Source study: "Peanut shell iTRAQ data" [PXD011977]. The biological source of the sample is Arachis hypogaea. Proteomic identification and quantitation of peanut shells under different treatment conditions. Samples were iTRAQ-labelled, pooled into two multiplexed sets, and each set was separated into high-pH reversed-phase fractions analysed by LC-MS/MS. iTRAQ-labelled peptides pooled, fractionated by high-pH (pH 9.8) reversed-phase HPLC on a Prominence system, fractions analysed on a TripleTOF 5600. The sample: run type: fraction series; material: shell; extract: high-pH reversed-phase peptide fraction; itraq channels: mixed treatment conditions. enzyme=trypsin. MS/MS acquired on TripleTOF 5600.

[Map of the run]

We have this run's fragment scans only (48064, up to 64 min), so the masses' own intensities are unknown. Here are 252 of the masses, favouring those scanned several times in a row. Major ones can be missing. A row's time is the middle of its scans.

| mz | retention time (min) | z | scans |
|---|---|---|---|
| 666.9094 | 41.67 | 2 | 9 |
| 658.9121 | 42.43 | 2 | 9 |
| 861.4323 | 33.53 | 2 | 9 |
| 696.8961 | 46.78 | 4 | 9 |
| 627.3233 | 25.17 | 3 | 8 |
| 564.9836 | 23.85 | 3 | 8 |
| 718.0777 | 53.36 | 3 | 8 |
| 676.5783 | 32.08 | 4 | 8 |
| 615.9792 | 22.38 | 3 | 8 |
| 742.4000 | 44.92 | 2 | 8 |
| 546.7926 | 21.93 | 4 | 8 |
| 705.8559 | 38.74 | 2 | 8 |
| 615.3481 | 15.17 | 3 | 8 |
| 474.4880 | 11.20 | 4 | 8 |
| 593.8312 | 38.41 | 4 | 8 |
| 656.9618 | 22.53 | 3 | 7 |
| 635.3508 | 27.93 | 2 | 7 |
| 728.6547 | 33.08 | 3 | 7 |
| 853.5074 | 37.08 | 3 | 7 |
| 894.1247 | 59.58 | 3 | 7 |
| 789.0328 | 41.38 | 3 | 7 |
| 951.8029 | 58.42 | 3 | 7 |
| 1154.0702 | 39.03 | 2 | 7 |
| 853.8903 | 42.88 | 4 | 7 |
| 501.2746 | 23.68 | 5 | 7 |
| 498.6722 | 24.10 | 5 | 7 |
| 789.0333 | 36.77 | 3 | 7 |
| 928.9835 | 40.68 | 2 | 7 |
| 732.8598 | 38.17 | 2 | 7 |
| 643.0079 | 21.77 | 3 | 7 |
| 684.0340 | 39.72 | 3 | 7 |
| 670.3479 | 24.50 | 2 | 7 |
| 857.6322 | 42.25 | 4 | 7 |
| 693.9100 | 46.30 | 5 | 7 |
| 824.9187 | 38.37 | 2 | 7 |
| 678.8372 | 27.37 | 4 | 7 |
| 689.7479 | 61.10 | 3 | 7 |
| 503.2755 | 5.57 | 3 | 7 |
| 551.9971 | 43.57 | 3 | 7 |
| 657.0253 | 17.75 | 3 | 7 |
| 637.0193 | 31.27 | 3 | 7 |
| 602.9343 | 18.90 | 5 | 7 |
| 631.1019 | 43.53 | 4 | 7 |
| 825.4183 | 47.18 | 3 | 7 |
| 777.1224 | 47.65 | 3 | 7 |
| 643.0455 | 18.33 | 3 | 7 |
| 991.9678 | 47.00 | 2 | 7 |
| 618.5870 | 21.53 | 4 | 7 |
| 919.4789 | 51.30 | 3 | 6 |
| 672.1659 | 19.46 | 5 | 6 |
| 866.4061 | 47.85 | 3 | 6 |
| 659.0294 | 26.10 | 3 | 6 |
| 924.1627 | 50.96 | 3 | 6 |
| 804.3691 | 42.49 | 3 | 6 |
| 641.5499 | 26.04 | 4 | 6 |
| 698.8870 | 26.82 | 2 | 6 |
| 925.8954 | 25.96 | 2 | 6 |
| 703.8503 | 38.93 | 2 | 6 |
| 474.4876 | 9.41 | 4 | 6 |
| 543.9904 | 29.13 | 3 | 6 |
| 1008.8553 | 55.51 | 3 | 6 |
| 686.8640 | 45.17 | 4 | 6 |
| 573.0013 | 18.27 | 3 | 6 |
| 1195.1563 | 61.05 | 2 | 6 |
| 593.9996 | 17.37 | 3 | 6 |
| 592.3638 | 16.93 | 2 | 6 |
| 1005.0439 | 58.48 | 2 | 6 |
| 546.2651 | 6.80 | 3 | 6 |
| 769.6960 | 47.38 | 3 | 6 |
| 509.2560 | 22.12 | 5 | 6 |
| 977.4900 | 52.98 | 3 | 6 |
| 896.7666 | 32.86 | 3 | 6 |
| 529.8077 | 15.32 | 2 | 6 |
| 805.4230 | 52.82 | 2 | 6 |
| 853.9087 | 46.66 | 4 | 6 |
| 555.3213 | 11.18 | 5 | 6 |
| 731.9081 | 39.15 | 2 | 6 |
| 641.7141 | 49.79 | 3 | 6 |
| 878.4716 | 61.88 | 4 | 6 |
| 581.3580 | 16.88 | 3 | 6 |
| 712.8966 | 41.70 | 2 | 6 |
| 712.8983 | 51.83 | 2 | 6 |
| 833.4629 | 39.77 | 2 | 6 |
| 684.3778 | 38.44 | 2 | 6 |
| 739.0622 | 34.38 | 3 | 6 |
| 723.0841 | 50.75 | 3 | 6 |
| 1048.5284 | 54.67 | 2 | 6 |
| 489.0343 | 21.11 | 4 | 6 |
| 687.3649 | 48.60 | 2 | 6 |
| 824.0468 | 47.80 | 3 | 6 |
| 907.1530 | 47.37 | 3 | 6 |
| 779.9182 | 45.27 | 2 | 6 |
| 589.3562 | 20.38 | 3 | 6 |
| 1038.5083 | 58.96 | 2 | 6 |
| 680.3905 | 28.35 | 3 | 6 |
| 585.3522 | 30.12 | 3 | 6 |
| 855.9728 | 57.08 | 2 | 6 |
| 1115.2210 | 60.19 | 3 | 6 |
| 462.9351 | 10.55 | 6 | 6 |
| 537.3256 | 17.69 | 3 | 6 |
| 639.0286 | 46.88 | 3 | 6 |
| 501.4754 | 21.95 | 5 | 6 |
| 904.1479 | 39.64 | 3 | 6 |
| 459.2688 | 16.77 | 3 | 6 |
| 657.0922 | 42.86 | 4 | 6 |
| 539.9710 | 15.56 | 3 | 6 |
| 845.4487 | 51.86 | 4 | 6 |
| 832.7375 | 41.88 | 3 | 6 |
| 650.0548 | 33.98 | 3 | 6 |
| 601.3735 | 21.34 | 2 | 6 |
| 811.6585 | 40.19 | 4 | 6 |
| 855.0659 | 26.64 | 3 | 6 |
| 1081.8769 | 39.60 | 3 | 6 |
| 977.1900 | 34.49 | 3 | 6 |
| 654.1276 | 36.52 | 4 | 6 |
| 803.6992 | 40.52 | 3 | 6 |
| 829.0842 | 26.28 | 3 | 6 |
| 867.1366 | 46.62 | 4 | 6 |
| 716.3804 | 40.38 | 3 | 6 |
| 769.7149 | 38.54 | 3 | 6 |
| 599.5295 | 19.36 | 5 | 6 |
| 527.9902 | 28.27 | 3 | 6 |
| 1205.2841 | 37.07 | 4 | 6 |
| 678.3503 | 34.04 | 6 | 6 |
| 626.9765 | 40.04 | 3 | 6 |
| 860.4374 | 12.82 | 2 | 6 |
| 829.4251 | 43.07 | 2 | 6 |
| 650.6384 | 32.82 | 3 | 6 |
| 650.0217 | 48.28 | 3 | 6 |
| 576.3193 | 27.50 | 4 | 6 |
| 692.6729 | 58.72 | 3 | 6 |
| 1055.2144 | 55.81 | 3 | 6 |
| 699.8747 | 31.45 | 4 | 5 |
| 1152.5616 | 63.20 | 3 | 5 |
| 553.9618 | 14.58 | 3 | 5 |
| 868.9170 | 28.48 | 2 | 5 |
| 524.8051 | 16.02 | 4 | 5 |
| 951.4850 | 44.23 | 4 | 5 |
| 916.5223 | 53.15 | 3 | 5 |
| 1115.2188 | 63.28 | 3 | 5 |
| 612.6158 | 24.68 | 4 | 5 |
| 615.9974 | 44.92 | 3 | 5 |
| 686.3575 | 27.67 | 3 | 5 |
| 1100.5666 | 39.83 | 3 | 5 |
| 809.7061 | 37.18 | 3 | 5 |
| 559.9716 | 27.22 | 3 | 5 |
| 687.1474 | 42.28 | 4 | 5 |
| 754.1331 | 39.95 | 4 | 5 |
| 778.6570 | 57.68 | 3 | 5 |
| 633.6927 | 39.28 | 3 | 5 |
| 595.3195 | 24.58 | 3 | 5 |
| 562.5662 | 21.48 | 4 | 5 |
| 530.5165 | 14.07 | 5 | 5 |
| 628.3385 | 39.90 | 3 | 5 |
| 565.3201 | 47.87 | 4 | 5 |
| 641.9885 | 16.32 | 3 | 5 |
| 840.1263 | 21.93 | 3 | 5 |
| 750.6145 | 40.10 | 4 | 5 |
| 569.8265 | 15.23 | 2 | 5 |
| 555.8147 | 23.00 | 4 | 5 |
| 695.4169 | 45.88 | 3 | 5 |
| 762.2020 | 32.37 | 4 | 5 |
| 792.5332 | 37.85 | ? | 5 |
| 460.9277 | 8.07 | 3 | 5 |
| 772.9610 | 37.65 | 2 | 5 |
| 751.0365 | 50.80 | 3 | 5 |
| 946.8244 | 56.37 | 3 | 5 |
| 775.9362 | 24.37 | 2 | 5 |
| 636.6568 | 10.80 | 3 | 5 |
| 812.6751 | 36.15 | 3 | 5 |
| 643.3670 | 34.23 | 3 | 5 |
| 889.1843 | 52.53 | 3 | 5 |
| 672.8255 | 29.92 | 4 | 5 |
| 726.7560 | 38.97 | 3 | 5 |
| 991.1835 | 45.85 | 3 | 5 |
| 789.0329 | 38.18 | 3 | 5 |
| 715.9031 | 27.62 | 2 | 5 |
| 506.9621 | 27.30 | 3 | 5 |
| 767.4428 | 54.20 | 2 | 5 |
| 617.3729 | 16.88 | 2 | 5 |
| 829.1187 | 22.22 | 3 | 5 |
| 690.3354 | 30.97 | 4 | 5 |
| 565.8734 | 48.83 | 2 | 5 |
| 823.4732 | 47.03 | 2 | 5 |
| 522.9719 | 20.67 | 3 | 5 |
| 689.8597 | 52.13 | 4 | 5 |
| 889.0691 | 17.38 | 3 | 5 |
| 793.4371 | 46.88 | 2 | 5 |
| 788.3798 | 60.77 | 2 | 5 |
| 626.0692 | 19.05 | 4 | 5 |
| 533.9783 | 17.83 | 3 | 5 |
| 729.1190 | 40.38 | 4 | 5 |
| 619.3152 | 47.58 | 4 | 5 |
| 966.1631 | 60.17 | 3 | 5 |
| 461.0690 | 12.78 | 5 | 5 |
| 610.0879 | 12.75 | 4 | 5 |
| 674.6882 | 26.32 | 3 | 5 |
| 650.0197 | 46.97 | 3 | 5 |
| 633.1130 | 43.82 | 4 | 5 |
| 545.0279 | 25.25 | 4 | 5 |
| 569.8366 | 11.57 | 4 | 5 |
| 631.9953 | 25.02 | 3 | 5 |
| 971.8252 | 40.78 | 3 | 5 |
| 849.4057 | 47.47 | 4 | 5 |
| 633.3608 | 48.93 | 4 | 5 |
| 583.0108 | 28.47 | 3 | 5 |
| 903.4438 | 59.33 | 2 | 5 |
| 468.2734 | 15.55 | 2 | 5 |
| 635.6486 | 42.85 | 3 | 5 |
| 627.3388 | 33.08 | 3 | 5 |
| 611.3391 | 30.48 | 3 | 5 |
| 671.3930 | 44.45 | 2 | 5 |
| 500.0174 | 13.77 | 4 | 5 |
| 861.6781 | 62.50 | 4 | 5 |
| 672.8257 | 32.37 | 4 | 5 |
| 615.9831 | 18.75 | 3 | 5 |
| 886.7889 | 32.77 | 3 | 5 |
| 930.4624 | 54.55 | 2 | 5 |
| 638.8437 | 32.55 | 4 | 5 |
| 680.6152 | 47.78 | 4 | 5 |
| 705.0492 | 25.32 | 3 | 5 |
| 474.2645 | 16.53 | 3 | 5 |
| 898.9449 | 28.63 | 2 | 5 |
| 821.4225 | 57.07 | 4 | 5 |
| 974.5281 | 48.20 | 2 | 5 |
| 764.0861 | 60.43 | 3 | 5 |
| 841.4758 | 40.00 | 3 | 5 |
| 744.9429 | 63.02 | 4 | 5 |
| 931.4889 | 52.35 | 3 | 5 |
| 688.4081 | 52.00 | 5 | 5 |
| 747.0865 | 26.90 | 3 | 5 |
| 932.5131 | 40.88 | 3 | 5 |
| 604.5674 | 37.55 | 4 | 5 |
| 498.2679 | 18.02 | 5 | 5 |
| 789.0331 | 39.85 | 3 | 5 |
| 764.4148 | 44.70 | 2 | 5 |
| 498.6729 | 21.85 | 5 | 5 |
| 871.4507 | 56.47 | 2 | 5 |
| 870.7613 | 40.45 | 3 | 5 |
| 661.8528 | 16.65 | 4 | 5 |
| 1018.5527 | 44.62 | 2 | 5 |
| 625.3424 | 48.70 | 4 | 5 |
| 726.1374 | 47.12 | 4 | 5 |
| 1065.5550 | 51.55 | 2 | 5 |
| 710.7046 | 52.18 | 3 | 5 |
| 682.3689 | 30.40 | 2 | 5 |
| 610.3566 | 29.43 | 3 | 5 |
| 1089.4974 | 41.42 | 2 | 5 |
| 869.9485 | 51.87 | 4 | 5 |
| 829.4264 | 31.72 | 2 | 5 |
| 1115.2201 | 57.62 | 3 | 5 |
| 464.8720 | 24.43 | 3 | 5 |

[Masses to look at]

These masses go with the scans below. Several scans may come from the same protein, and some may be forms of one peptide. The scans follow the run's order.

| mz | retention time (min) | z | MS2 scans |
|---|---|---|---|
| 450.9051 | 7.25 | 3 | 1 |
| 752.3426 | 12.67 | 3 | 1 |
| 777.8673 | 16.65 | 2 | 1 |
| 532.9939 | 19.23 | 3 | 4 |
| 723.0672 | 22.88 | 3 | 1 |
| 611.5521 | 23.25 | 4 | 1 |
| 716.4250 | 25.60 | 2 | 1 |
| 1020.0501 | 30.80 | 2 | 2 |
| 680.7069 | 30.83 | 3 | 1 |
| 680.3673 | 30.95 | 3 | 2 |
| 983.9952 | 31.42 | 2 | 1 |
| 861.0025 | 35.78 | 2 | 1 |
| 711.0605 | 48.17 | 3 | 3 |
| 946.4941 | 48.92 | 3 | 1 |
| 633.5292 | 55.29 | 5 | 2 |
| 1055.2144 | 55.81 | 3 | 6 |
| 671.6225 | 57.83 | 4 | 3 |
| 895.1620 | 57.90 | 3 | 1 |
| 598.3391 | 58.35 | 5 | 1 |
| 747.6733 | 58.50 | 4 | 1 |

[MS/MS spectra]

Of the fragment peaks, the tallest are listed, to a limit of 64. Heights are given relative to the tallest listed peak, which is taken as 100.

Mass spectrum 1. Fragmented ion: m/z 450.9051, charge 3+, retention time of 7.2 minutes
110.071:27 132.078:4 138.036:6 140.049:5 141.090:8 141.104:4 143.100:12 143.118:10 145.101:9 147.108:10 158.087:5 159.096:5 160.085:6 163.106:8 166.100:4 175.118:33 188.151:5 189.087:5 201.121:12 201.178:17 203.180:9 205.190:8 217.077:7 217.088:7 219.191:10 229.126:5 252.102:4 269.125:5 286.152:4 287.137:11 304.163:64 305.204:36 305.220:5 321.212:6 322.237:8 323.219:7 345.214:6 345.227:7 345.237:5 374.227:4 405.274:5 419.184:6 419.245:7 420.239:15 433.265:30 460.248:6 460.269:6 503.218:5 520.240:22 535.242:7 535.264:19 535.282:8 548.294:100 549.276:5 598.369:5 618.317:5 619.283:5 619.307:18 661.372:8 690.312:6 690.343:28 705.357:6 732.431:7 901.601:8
Fragment annotation:
* 175.118 = y1 +R
* 304.163 = y2 +E
* 419.184 = y3 +D
* 520.240 = y4 +T
* 619.307 = y5 +V
* 690.343 = y6 +A
* 433.265 = b1 +(+304.21)-Q
* 548.294 = b2 +D
* 661.372 = b3 +I
* 732.431 = b4 +A
* 286.152 = y2-H2O
* 287.137 = y2-NH3
* 503.218 = y4-NH3
* 405.274 = a1
Leading candidate: (+304.21)-QDIAVTDER, very likely
From: MBD domain-containing protein (Ahy_A07g037392, A0A445CIM7)

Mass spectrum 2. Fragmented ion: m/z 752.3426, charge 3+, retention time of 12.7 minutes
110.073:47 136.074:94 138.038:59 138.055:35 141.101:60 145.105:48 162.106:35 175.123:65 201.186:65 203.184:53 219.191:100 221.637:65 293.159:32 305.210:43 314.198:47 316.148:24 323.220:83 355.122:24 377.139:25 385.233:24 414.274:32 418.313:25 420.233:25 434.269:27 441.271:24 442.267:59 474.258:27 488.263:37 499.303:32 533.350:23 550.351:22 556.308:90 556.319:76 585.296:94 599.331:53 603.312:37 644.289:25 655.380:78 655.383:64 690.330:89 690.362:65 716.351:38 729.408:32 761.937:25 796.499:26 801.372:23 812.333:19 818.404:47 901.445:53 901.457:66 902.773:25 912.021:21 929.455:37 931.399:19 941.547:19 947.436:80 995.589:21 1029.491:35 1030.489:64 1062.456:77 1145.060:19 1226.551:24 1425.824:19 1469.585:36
Fragment annotation:
* 474.258 = y4
* 603.312 = y5 +E
* 690.330 = y6 +S
* 818.404 = y7 +Q
* 947.436 = y8 +E
* 1062.456 = y9 +D
* 1469.585 = y12 +DEY
* 442.267 = b1 +(+304.21)-H
* 221.637 = b1++
* 556.319 = b2 +N
* 655.383 = b3 +V
* 901.445 = b5 +MD
* 1030.489 = b6 +E
* 585.296 = y5-H2O
* 801.372 = y7-NH3
* 414.274 = a1
* 316.148 = internal SEV
* 110.073 = immonium H
* 136.074 = immonium Y
* 305.210 = intact tag
Leading candidate: (+304.21)-HNVMDEYDEQSEVAER, near certain
From: Thioredoxin-like 4, chloroplastic (Ahy_A04g019220, A0A445DFI7)

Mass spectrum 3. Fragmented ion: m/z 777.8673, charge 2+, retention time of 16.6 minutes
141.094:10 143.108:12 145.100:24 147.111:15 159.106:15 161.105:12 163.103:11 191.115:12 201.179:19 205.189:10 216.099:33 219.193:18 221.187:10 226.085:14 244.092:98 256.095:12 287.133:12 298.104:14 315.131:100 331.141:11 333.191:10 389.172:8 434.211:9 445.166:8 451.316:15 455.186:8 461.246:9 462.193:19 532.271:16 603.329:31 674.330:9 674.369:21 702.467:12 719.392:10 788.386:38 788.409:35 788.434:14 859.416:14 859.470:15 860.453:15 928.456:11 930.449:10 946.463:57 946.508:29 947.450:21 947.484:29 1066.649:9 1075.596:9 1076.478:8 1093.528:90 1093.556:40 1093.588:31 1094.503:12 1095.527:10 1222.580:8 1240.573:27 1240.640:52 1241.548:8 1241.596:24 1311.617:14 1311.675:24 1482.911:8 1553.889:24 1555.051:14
Fragment annotation:
* 333.191 = y3 +ASR
* 461.246 = y4 +Q
* 603.329 = y6 +AA
* 674.369 = y7 +A
* 788.409 = y8 +N
* 946.463 = y10 +SA
* 1093.528 = y11 +F
* 244.092 = b2 +NE
* 315.131 = b3 +A
* 462.193 = b4 +F
* 1094.503 = b11
* 928.456 = y10-H2O
* 1222.580 = y12-H2O
* 226.085 = b2-H2O
* 298.104 = b3-NH3
* 445.166 = b4-NH3
* 1076.478 = b11-H2O
* 216.099 = a2
* 287.133 = a3
Leading candidate: NEAFFSANAAAQASR, near certain
From: a variant or close relative of 5-methyltetrahydropteroyltriglutamate--homocysteine S-methyltransferase (Ahy_B06g084100, A0A444YR86)

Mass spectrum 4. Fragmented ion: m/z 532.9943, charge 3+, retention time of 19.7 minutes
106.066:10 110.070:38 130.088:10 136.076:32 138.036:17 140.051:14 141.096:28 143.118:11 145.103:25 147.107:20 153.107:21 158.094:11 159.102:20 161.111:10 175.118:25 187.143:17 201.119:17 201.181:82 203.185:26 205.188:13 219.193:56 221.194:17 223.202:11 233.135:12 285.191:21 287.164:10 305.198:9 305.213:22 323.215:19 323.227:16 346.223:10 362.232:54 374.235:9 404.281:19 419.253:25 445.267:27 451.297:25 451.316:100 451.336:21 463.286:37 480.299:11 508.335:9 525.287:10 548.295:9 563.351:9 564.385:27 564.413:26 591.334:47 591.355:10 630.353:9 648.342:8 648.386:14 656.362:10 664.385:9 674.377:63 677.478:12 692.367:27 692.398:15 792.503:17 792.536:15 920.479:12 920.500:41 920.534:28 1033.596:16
Fragment annotation:
* 451.316 = y1 +K(+304.21)
* 564.413 = y2 +I
* 677.478 = y3 +L
* 792.503 = y4 +D
* 362.232 = b1 +(+304.21)-G
* 463.286 = b2 +T
* 591.334 = b3 +Q
* 692.398 = b4 +T
* 920.500 = b6 +ID
* 1033.596 = b7 +L
* 445.267 = b2-H2O
* 674.377 = b4-H2O
* 563.351 = a3
* 305.213 = intact tag
Leading candidate: (+304.21)-GTQTIDLIK(+304.21), near certain
From: 5-methyltetrahydropteroyltriglutamate--homocysteine S-methyltransferase (Ahy_B06g084100, A0A444YR86)

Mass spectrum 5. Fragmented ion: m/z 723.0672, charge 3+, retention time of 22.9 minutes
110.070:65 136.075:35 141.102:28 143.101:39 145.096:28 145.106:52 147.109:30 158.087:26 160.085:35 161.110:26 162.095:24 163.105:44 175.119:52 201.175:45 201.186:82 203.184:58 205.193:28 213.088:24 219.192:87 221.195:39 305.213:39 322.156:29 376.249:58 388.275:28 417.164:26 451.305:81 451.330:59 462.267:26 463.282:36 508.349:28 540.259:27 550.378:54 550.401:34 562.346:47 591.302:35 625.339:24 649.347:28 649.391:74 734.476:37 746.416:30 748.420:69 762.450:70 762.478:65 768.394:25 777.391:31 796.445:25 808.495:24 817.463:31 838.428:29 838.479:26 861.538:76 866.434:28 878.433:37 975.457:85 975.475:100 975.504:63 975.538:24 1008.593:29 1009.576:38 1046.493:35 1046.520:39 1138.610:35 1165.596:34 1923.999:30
Fragment annotation:
* 175.119 = y1 +R
* 462.267 = y4 +ISS
* 591.302 = y5 +E
* 878.433 = y8 +TGE
* 975.475 = y9 +P
* 1046.520 = y10 +A
* 649.391 = b3 +K(+304.21)SE
* 762.478 = b4 +I
* 861.538 = b5 +V
* 1008.593 = b6 +F
* 734.476 = a4
* 305.213 = intact tag
Leading candidate: K(+304.21)SEIVFIAPTGEEISSR, near certain
From: MBD domain-containing protein (Ahy_A07g037392, A0A445CIM7)

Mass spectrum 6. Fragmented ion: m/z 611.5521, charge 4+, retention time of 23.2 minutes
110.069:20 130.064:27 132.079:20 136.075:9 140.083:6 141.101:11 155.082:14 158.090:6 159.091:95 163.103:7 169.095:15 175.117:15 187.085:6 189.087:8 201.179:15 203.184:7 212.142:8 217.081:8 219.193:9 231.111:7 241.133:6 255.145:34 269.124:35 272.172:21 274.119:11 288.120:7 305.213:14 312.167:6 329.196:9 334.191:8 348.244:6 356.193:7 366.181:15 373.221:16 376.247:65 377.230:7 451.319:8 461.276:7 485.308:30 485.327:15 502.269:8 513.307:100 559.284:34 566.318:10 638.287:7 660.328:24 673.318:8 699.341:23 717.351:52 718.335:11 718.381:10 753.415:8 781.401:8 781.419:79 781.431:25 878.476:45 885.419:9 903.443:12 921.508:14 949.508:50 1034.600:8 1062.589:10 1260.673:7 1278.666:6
Fragment annotation:
* 175.117 = y1 +R
* 272.172 = y2 +P
* 373.221 = y3 +T
* 502.269 = y4 +E
* 559.284 = y5 +G
* 660.328 = y6 +T
* 717.351 = y7 +G
* 903.443 = y8 +W
* 376.247 = b1 +(+304.21)-A
* 513.307 = b2 +H
* 334.191 = b4++ +PG
* 781.431 = b5 +N
* 878.476 = b6 +P
* 949.508 = b7 +A
* 1062.589 = b8 +I
* 1278.666 = b10 +SE
* 158.090 = y1-NH3
* 255.145 = y2-NH3
* 356.193 = y3-NH3
* 699.341 = y7-H2O
* 885.419 = y8-H2O
* 566.318 = b9-H2O++
* 1260.673 = b10-H2O
* 485.308 = a2
* 1034.600 = a8
* 141.101 = internal PA-CO
* 155.082 = internal PG
* 169.095 = internal PA
* 189.087 = internal SE-CO
* 217.081 = internal SE
* 269.124 = internal PGN
* 288.120 = internal TGE
* 110.069 = immonium H
* 159.091 = immonium W
* 305.213 = intact tag
Leading candidate: (+304.21)-AHPGNPAISEFDWGTGETPR, near certain
From: MBD domain-containing protein (Ahy_A07g037392, A0A445CIM7)

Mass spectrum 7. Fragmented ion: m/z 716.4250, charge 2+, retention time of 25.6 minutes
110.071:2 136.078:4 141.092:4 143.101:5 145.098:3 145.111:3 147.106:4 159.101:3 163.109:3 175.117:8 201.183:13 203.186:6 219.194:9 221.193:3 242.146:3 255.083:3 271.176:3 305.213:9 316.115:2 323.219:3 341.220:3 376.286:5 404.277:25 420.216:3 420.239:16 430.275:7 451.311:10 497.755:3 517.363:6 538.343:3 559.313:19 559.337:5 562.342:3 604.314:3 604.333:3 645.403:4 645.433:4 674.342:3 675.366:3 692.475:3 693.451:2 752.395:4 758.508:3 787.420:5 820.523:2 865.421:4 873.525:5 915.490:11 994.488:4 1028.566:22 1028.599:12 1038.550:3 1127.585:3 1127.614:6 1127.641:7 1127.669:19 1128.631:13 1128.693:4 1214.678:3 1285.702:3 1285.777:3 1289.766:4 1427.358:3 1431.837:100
Fragment annotation:
* 175.117 = y1 +R
* 430.275 = y4 +AAL
* 559.313 = y5 +E
* 674.342 = y6 +D
* 787.420 = y7 +I
* 915.490 = y8 +Q
* 1028.566 = y9 +I
* 404.277 = b1 +(+304.21)-V
* 517.363 = b2 +I
* 645.433 = b3 +Q
* 758.508 = b4 +I
* 873.525 = b5 +D
* 271.176 = y2-NH3
* 1127.614 = b8-NH3
* 376.286 = a1
* 1431.837 = p
* 305.213 = intact tag
Leading candidate: (+304.21)-VIQIDEAALR, near certain
From: 5-methyltetrahydropteroyltriglutamate--homocysteine S-methyltransferase (Ahy_B06g084100, A0A444YR86)

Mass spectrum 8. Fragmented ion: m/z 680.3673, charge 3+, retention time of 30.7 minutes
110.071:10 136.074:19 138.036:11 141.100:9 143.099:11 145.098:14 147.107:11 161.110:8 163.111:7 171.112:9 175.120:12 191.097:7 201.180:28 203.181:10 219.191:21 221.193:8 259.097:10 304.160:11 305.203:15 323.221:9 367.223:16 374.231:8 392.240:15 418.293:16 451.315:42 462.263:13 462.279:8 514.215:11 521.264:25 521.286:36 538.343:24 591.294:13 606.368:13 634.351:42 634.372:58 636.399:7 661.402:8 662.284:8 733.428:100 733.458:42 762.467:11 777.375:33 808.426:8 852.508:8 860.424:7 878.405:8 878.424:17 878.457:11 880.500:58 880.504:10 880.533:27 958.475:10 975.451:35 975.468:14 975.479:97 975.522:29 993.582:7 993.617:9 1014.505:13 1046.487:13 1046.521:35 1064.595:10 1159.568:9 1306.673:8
Compared with scan 5, the neutral mass is about 128.10 Da lighter. Shared peaks include that scan's y1, y4, y8, y9 and y10. Shifted by that mass: scan 5's b3 to 521.286 (b2 here), b4 to 634.372 (b3 here), b5 to 733.428 (b4 here), b6 to 880.504 (b5 here).
Fragment annotation:
* 175.120 = y1 +R
* 462.263 = y4 +ISS
* 777.375 = y7 +GEE
* 878.424 = y8 +T
* 975.479 = y9 +P
* 1046.521 = y10 +A
* 1306.673 = y12 +FI
* 392.240 = b1 +(+304.21)-S
* 521.286 = b2 +E
* 634.372 = b3 +I
* 733.428 = b4 +V
* 880.504 = b5 +F
* 993.582 = b6 +I
* 860.424 = y8-H2O
* 606.368 = a3
* 514.215 = internal PTGEE
Leading candidate: (+304.21)-SEIVFIAPTGEEISSR, near certain
From: MBD domain-containing protein (Ahy_A07g037392, A0A445CIM7)

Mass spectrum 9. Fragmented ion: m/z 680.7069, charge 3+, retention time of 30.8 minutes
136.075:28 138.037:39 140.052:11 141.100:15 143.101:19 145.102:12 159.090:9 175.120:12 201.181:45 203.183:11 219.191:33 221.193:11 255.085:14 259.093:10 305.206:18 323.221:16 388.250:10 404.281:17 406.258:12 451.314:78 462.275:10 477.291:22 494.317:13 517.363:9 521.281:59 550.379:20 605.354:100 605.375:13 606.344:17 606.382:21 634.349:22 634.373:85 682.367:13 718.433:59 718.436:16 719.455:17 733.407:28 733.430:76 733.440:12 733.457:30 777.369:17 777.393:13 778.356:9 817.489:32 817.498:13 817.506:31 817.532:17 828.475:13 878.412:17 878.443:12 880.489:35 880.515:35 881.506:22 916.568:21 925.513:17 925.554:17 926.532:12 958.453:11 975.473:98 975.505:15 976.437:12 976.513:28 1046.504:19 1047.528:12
Fragment annotation:
* 175.120 = y1 +R
* 462.275 = y4 +ISS
* 777.369 = y7 +GEE
* 878.412 = y8 +T
* 975.473 = y9 +P
* 1046.504 = y10 +A
* 521.281 = b2 +(+304.21)-SE
* 634.373 = b3 +I
* 733.440 = b4 +V
* 880.515 = b5 +F
* 958.453 = y9-NH3
* 606.382 = a3
Leading candidate: (+304.21)-SEIVFIAPTGEEISSR via the M+1 peak, near certain
From: MBD domain-containing protein (Ahy_A07g037392, A0A445CIM7)

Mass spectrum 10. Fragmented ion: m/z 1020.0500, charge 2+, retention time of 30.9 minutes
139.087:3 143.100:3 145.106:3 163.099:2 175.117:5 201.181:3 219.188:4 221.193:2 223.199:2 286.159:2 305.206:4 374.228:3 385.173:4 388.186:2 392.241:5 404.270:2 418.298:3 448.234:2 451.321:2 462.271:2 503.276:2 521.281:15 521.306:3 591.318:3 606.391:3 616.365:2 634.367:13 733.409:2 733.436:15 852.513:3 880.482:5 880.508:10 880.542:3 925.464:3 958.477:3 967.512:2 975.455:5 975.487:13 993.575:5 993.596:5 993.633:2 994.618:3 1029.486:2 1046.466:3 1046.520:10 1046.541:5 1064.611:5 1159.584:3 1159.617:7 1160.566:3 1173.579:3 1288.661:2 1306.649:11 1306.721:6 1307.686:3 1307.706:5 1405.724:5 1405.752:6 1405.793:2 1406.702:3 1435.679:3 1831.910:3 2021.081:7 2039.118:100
The same neutral mass as scan 8, at another charge and at about the same time. Shared peaks include scan 8's b4, b5, b6, y1, y4, y9, y10 and y12.
Fragment annotation:
* 175.117 = y1 +R
* 462.271 = y4 +ISS
* 591.318 = y5 +E
* 975.487 = y9
* 1046.520 = y10 +A
* 1159.584 = y11 +I
* 1306.649 = y12 +F
* 1405.724 = y13 +V
* 392.241 = b1 +(+304.21)-S
* 521.281 = b2 +E
* 634.367 = b3 +I
* 733.436 = b4 +V
* 880.508 = b5 +F
* 993.596 = b6 +I
* 1064.611 = b7 +A
* 1029.486 = y10-NH3
* 1288.661 = y12-H2O
* 503.276 = b2-H2O
* 616.365 = b3-H2O
* 852.513 = a5
Leading candidate: (+304.21)-SEIVFIAPTGEEISSR, near certain
From: MBD domain-containing protein (Ahy_A07g037392, A0A445CIM7)

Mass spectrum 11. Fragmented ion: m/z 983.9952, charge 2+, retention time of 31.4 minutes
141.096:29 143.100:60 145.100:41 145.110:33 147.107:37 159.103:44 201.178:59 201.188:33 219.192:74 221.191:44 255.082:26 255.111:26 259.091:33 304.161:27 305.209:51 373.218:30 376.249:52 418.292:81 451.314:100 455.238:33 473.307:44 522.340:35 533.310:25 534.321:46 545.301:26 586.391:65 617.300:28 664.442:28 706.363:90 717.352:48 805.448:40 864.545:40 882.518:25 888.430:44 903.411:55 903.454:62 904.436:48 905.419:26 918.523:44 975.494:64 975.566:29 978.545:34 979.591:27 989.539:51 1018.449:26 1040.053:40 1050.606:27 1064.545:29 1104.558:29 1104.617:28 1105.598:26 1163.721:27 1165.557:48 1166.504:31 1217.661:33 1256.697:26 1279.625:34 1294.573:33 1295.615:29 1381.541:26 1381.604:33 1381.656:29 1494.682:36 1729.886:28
Relative to scan 6, this peptide measures about 476.20 Da lighter. Recurring here: that scan's y3 and y7. Moved by the same mass: scan 6's b7 to 473.307 (b2 here), b8 to 586.391 (b3 here).
Fragment annotation:
* 373.218 = y3 +TPR
* 717.352 = y7
* 1018.449 = y9 +DW
* 1294.573 = y11 +EF
* 1381.604 = y12 +S
* 1494.682 = y13 +I
* 473.307 = b2 +(+304.21)-PA
* 586.391 = b3 +I
* 1064.545 = b7
* 975.494 = p-NH3++
Leading candidate: (+304.21)-PAISEFDWGTGETPR, near certain
From: MBD domain-containing protein (Ahy_A07g037392, A0A445CIM7)

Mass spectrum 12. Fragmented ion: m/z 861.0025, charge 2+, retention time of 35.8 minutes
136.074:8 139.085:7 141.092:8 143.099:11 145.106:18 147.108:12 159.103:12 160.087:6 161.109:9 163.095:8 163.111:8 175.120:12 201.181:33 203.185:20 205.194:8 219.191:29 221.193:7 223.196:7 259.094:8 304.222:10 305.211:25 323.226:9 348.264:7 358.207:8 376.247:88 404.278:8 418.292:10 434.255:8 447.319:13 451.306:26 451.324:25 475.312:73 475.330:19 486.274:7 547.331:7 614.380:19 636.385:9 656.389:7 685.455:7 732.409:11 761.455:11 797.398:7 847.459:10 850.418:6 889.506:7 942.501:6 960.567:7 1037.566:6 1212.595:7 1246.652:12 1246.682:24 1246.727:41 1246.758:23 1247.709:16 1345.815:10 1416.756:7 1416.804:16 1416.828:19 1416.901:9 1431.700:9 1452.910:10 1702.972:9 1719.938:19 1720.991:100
Fragment annotation:
* 451.324 = y1 +K(+304.21)
* 614.380 = y2 +Y
* 761.455 = y3 +F
* 889.506 = y4 +Q
* 1246.727 = y7 +PLF
* 376.247 = b1 +(+304.21)-A
* 475.312 = b2 +V
* 685.455 = b4 +PL
* 960.567 = b6 +FQ
* 447.319 = a2
* 486.274 = internal PLFQ
* 136.074 = immonium Y
* 305.211 = intact tag
Leading candidate: (+304.21)-AVPLFQFYK(+304.21), very likely
From: Thioredoxin-like 4, chloroplastic (Ahy_A04g019220, A0A445DFI7)

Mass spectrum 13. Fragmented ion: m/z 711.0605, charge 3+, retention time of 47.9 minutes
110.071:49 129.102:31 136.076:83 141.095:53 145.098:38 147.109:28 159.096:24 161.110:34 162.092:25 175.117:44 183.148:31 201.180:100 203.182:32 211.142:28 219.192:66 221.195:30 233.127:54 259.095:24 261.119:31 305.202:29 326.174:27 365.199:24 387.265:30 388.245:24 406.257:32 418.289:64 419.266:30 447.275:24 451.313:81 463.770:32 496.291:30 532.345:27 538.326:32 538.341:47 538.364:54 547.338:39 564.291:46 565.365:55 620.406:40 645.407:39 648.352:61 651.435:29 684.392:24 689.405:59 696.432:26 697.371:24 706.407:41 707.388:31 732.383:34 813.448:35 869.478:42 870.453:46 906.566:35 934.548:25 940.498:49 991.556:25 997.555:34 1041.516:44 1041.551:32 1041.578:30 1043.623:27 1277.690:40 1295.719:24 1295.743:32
Fragment annotation:
* 175.117 = y1 +R
* 387.265 = y3 +LV
* 940.498 = y8
* 1041.551 = y9 +T
* 406.257 = b1 +(+304.21)-T
* 934.548 = b6
* 991.556 = b7 +G
* 689.405 = b4-H2O
* 136.076 = immonium Y
Leading candidate: (+304.21)-TLTSLNGVTAYGFDLVR, very likely
From: 5-methyltetrahydropteroyltriglutamate--homocysteine S-methyltransferase (Ahy_B06g084100, A0A444YR86)

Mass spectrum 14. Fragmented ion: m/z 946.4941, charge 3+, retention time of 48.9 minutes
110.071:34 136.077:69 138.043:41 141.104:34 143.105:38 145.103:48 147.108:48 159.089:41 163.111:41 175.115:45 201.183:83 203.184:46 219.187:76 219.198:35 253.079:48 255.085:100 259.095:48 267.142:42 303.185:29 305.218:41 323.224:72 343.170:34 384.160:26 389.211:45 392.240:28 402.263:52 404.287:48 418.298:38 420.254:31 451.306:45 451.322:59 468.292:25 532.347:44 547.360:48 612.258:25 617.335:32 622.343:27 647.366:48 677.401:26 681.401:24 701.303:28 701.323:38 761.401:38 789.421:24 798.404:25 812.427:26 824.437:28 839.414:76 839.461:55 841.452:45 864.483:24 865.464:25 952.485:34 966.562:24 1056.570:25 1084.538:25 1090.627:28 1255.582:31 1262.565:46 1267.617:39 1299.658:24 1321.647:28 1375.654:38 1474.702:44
Fragment annotation: none
Leading candidate: no peptide assigned

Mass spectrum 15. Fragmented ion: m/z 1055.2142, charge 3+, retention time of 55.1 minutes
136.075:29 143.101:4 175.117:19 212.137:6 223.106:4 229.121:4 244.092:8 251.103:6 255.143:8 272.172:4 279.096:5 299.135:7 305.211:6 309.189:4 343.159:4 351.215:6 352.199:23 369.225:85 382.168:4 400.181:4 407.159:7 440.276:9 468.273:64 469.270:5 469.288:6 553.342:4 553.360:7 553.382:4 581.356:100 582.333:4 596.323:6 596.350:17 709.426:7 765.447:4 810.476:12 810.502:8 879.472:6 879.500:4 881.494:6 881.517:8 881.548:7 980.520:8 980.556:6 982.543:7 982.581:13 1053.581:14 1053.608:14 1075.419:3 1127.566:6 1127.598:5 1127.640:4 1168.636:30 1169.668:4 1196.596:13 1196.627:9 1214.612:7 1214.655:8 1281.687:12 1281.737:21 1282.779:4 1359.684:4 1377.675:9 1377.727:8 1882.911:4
Fragment annotation:
* 175.117 = y1 +R
* 272.172 = y2 +P
* 369.225 = y3 +P
* 596.350 = y6 +GAV
* 709.426 = y7 +L
* 810.476 = y8 +T
* 881.517 = y9 +A
* 982.581 = y10 +T
* 1053.608 = y11 +A
* 1168.636 = y12 +D
* 1281.737 = y13 +L
* 468.273 = b1 +(+304.21)-Y
* 581.356 = b2 +I
* 765.447 = b4 +PS
* 879.500 = b5 +N
* 980.520 = b6 +T
* 1127.598 = b7 +F
* 1214.655 = b8 +S
* 1377.675 = b9 +Y
* 1882.911 = b13
* 255.143 = y2-NH3
* 351.215 = y3-H2O
* 352.199 = y3-NH3
* 1196.627 = b8-H2O
* 1359.684 = b9-H2O
* 440.276 = a1
* 553.360 = a2
* 223.106 = internal SY-CO
* 244.092 = internal DQ
* 251.103 = internal SY
* 279.096 = internal YD
* 299.135 = internal PSN
* 343.159 = internal DQV
* 400.181 = internal PSNT
* 136.075 = immonium Y
* 305.211 = intact tag
Leading candidate: (+304.21)-YIPSNTFSYYDQVLDATATLGAVPPR, near certain
From: 5-methyltetrahydropteroyltriglutamate--homocysteine S-methyltransferase (Ahy_B06g084100, A0A444YR86)

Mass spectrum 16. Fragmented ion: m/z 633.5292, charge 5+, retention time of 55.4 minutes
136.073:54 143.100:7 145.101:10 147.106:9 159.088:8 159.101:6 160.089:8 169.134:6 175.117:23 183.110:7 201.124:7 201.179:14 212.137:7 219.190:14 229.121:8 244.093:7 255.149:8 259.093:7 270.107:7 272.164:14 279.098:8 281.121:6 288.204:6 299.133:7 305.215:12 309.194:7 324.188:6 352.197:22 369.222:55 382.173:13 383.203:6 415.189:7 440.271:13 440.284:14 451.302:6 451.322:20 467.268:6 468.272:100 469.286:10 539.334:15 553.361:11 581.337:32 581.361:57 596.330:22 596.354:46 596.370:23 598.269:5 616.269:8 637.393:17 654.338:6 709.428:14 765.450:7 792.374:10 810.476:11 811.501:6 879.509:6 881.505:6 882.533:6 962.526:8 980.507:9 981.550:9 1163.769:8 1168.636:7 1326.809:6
The same neutral mass as scan 15, in a different charge state and at about the same time. Shared peaks include that scan's b4, y1, y3, y6, y7, y8, y9 and y12.
Fragment annotation:
* 175.117 = y1 +R
* 369.222 = y3 +PP
* 539.334 = y5 +AV
* 596.354 = y6 +G
* 709.428 = y7 +L
* 810.476 = y8 +T
* 881.505 = y9 +A
* 1168.636 = y12 +DAT
* 468.272 = b1 +(+304.21)-Y
* 581.361 = b2 +I
* 765.450 = b4 +PS
* 255.149 = y2-NH3
* 352.197 = y3-NH3
* 962.526 = b6-H2O
* 440.284 = a1
* 553.361 = a2
* 244.093 = internal DQ
* 279.098 = internal YD
* 281.121 = internal PSN-H2O
* 299.133 = internal PSN
* 136.073 = immonium Y
Leading candidate: (+304.21)-YIPSNTFSYYDQVLDATATLGAVPPR, very likely
From: 5-methyltetrahydropteroyltriglutamate--homocysteine S-methyltransferase (Ahy_B06g084100, A0A444YR86)

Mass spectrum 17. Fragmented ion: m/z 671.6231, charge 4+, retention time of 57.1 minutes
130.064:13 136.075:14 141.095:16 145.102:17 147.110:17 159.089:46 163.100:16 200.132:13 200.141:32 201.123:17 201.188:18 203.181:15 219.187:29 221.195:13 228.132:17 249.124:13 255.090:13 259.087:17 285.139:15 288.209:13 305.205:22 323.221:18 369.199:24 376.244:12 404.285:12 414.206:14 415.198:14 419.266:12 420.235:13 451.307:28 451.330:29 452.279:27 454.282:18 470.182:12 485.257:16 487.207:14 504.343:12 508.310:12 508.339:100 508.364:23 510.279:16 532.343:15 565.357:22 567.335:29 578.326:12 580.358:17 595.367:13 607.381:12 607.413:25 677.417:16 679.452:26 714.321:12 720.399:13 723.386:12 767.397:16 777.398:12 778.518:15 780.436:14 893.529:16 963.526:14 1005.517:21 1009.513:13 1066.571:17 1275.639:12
Fragment annotation:
* 508.339 = y2 +GK(+304.21)
* 607.413 = y3 +V
* 893.529 = y15++
* 228.132 = b2 +NI
* 414.206 = b3 +W
* 485.257 = b4 +A
* 714.321 = b6 +ND
* 200.141 = a2
* 159.089 = immonium W
Leading candidate: NIWANDLAGSLSTLHALEGIVGK(+304.21), very likely
From: 5-methyltetrahydropteroyltriglutamate--homocysteine S-methyltransferase (Ahy_B06g084100, A0A444YR86)

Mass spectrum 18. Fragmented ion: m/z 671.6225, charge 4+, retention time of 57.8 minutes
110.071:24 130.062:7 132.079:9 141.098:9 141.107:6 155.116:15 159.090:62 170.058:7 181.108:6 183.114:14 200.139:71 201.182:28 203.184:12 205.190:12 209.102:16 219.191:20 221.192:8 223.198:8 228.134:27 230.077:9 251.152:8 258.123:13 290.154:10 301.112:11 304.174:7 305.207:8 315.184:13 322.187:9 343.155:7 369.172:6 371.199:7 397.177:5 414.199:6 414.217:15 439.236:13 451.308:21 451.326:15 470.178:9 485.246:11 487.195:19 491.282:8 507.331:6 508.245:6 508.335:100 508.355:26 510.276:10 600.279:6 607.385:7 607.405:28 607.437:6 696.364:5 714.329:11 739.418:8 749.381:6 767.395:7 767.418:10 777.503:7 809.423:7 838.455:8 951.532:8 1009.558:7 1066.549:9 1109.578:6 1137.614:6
The same precursor as scan 17. Recurring here: scan 17's b2, b3, b4, b6, y2 and y3.
Fragment annotation:
* 451.326 = y1 +K(+304.21)
* 508.335 = y2 +G
* 607.405 = y3 +V
* 777.503 = y5 +GI
* 228.134 = b2 +NI
* 414.217 = b3 +W
* 485.246 = b4 +A
* 714.329 = b6 +ND
* 200.139 = a2
* 181.108 = internal HA-CO
* 209.102 = internal HA
* 230.077 = internal ND
* 251.152 = internal LH
* 258.123 = internal WA
* 301.112 = internal AND
* 322.187 = internal LHA
* 414.199 = internal ANDL
* 487.195 = internal WAND
* 110.071 = immonium H
* 159.090 = immonium W
Leading candidate: NIWANDLAGSLSTLHALEGIVGK(+304.21), very likely
From: 5-methyltetrahydropteroyltriglutamate--homocysteine S-methyltransferase (Ahy_B06g084100, A0A444YR86)

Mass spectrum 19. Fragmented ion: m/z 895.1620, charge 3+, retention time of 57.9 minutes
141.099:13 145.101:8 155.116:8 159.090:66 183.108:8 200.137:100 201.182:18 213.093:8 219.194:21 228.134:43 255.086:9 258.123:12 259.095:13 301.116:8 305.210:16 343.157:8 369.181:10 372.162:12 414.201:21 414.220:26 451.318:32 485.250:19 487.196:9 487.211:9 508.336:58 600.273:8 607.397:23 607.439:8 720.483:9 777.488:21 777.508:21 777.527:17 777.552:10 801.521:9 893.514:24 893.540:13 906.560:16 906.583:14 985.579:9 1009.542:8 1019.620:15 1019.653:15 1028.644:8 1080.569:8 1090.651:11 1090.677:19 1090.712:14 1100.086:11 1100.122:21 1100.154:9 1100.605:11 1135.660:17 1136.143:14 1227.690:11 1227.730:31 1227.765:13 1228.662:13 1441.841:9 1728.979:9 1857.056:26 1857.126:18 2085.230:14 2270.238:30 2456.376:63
Same neutral mass as scan 17, in a different charge state. Shared peaks include that scan's b2, b4, y2 and y15++.
Fragment annotation:
* 451.318 = y1 +K(+304.21)
* 508.336 = y2 +G
* 607.397 = y3 +V
* 720.483 = y4 +I
* 777.508 = y5 +G
* 906.560 = y6 +E
* 1019.653 = y7 +L
* 1090.677 = y8 +A
* 1227.730 = y9 +H
* 1441.841 = y11 +TL
* 893.514 = y15++
* 1857.056 = y16 +A
* 985.579 = y17++ +L
* 1100.122 = y19++ +ND
* 2270.238 = y20 +A
* 2456.376 = y21 +W
* 1228.662 = y21++
* 228.134 = b2 +NI
* 414.220 = b3 +W
* 485.250 = b4 +A
* 200.137 = a2
* 258.123 = internal WA
* 343.157 = internal NDL
* 159.090 = immonium W
* 305.210 = intact tag
Leading candidate: NIWANDLAGSLSTLHALEGIVGK(+304.21), near certain
From: 5-methyltetrahydropteroyltriglutamate--homocysteine S-methyltransferase (Ahy_B06g084100, A0A444YR86)

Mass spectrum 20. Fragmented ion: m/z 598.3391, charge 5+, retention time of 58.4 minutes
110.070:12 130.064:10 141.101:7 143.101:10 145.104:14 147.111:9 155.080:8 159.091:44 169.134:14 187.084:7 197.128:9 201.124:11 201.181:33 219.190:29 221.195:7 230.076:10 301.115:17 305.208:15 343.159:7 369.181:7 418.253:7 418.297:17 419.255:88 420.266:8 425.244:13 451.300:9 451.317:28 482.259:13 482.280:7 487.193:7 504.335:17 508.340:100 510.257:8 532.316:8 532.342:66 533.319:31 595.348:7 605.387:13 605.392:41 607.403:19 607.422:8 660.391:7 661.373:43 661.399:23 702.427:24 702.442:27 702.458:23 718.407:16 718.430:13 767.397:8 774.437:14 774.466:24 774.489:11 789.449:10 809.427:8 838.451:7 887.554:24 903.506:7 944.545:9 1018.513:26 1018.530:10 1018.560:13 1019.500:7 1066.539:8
Against scan 19, this peptide measures about 304.19 Da heavier. Recurring here: scan 19's y1, y2 and y3. Moved by the same mass: scan 19's b2 to 532.342, b3 to 718.430, b4 to 789.449.
Fragment annotation:
* 451.317 = y1 +K(+304.21)
* 508.340 = y2 +G
* 607.403 = y3 +V
* 419.255 = b1 +(+304.21)-N
* 532.342 = b2 +I
* 718.430 = b3 +W
* 789.449 = b4 +A
* 903.506 = b5 +N
* 1018.530 = b6 +D
* 504.335 = a2
* 301.115 = internal AND
* 343.159 = internal NDL
* 487.193 = internal WAND
* 110.070 = immonium H
* 159.091 = immonium W
Leading candidate: (+304.21)-NIWANDLAGSLSTLHALEGIVGK(+304.21), very likely
From: 5-methyltetrahydropteroyltriglutamate--homocysteine S-methyltransferase (Ahy_B06g084100, A0A444YR86)

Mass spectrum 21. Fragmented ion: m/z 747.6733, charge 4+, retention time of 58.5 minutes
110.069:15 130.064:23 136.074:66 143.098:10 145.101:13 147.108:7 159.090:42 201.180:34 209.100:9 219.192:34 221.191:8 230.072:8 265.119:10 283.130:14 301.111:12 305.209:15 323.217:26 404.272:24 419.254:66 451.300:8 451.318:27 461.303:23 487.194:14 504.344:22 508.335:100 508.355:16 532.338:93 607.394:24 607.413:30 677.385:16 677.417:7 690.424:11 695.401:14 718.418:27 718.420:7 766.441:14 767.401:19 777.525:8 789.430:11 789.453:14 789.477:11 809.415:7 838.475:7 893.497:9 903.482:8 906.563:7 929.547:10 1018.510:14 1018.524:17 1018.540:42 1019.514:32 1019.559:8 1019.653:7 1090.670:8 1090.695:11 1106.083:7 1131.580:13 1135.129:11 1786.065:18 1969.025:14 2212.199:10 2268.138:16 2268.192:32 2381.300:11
Same neutral mass as scan 20, at another charge and at about the same time. The peaks in common include scan 20's b1, b2, b3, b4, b6, y1, y2 and y3.
Fragment annotation:
* 451.318 = y1 +K(+304.21)
* 508.335 = y2 +G
* 607.413 = y3 +V
* 777.525 = y5 +GI
* 906.563 = y6 +E
* 1019.653 = y7 +L
* 1090.670 = y8 +A
* 1786.065 = y15
* 419.254 = b1 +(+304.21)-N
* 532.338 = b2 +I
* 718.418 = b3 +W
* 789.453 = b4 +A
* 903.482 = b5 +N
* 1018.524 = b6 +D
* 1969.025 = b16
* 1106.083 = b18++ +LE
* 2268.192 = b19 +G
* 2381.300 = b20 +I
* 504.344 = a2
* 690.424 = a3
* 487.194 = internal WAND
* 110.069 = immonium H
* 159.090 = immonium W
Leading candidate: (+304.21)-NIWANDLAGSLSTLHALEGIVGK(+304.21), near certain
From: 5-methyltetrahydropteroyltriglutamate--homocysteine S-methyltransferase (Ahy_B06g084100, A0A444YR86)

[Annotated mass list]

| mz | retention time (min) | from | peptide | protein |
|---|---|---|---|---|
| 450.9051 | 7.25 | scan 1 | (+304.21)-QDIAVTDER | MBD domain-containing protein (A0A445CIM7) |
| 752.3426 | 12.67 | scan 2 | (+304.21)-HNVMDEYDEQSEVAER | Thioredoxin-like 4, chloroplastic (A0A445DFI7) |
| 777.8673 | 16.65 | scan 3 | NEAFFSANAAAQASR | a variant or close relative of 5-methyltetrahydropteroyltriglutamate--homocysteine S-methyltransferase (A0A444YR86) |
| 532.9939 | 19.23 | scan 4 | (+304.21)-GTQTIDLIK(+304.21) | 5-methyltetrahydropteroyltriglutamate--homocysteine S-methyltransferase (A0A444YR86) |
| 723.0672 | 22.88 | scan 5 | K(+304.21)SEIVFIAPTGEEISSR | MBD domain-containing protein (A0A445CIM7) |
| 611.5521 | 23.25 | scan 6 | (+304.21)-AHPGNPAISEFDWGTGETPR | MBD domain-containing protein (A0A445CIM7) |
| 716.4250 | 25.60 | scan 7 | (+304.21)-VIQIDEAALR | 5-methyltetrahydropteroyltriglutamate--homocysteine S-methyltransferase (A0A444YR86) |
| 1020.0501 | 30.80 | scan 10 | (+304.21)-SEIVFIAPTGEEISSR | MBD domain-containing protein (A0A445CIM7) |
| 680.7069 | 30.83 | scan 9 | (+304.21)-SEIVFIAPTGEEISSR via the M+1 peak | MBD domain-containing protein (A0A445CIM7) |
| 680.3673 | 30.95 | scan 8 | (+304.21)-SEIVFIAPTGEEISSR | MBD domain-containing protein (A0A445CIM7) |
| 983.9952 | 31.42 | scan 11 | (+304.21)-PAISEFDWGTGETPR | MBD domain-containing protein (A0A445CIM7) |
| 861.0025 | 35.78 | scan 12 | (+304.21)-AVPLFQFYK(+304.21) | Thioredoxin-like 4, chloroplastic (A0A445DFI7) |
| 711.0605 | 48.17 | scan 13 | (+304.21)-TLTSLNGVTAYGFDLVR | 5-methyltetrahydropteroyltriglutamate--homocysteine S-methyltransferase (A0A444YR86) |
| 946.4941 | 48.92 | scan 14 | not assigned | - |
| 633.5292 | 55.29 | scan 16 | (+304.21)-YIPSNTFSYYDQVLDATATLGAVPPR | 5-methyltetrahydropteroyltriglutamate--homocysteine S-methyltransferase (A0A444YR86) |
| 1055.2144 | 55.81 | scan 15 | (+304.21)-YIPSNTFSYYDQVLDATATLGAVPPR | 5-methyltetrahydropteroyltriglutamate--homocysteine S-methyltransferase (A0A444YR86) |
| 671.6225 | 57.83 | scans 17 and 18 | NIWANDLAGSLSTLHALEGIVGK(+304.21) | 5-methyltetrahydropteroyltriglutamate--homocysteine S-methyltransferase (A0A444YR86) |
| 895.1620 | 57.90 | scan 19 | NIWANDLAGSLSTLHALEGIVGK(+304.21) | 5-methyltetrahydropteroyltriglutamate--homocysteine S-methyltransferase (A0A444YR86) |
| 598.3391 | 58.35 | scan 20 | (+304.21)-NIWANDLAGSLSTLHALEGIVGK(+304.21) | 5-methyltetrahydropteroyltriglutamate--homocysteine S-methyltransferase (A0A444YR86) |
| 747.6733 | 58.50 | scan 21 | (+304.21)-NIWANDLAGSLSTLHALEGIVGK(+304.21) | 5-methyltetrahydropteroyltriglutamate--homocysteine S-methyltransferase (A0A444YR86) |

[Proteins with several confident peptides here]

- Scans 1, 5, 6, 8, 9, 10 and 11: 5 peptides of MBD domain-containing protein (Ahy_A07g037392, A0A445CIM7). These scans cover residues 98-114, 123-142 and 316-324 of its 352 residues.
- Scans 2 and 12: 2 peptides of Thioredoxin-like 4, chloroplastic (Ahy_A04g019220, A0A445DFI7). These scans cover residues 156-171 and 176-184 of its 217 residues.
- Scans 3, 4, 7, 13, 15, 16, 17, 18, 19, 20 and 21: 6 peptides of 5-methyltetrahydropteroyltriglutamate--homocysteine S-methyltransferase (Ahy_B06g084100, A0A444YR86) or of its close relatives.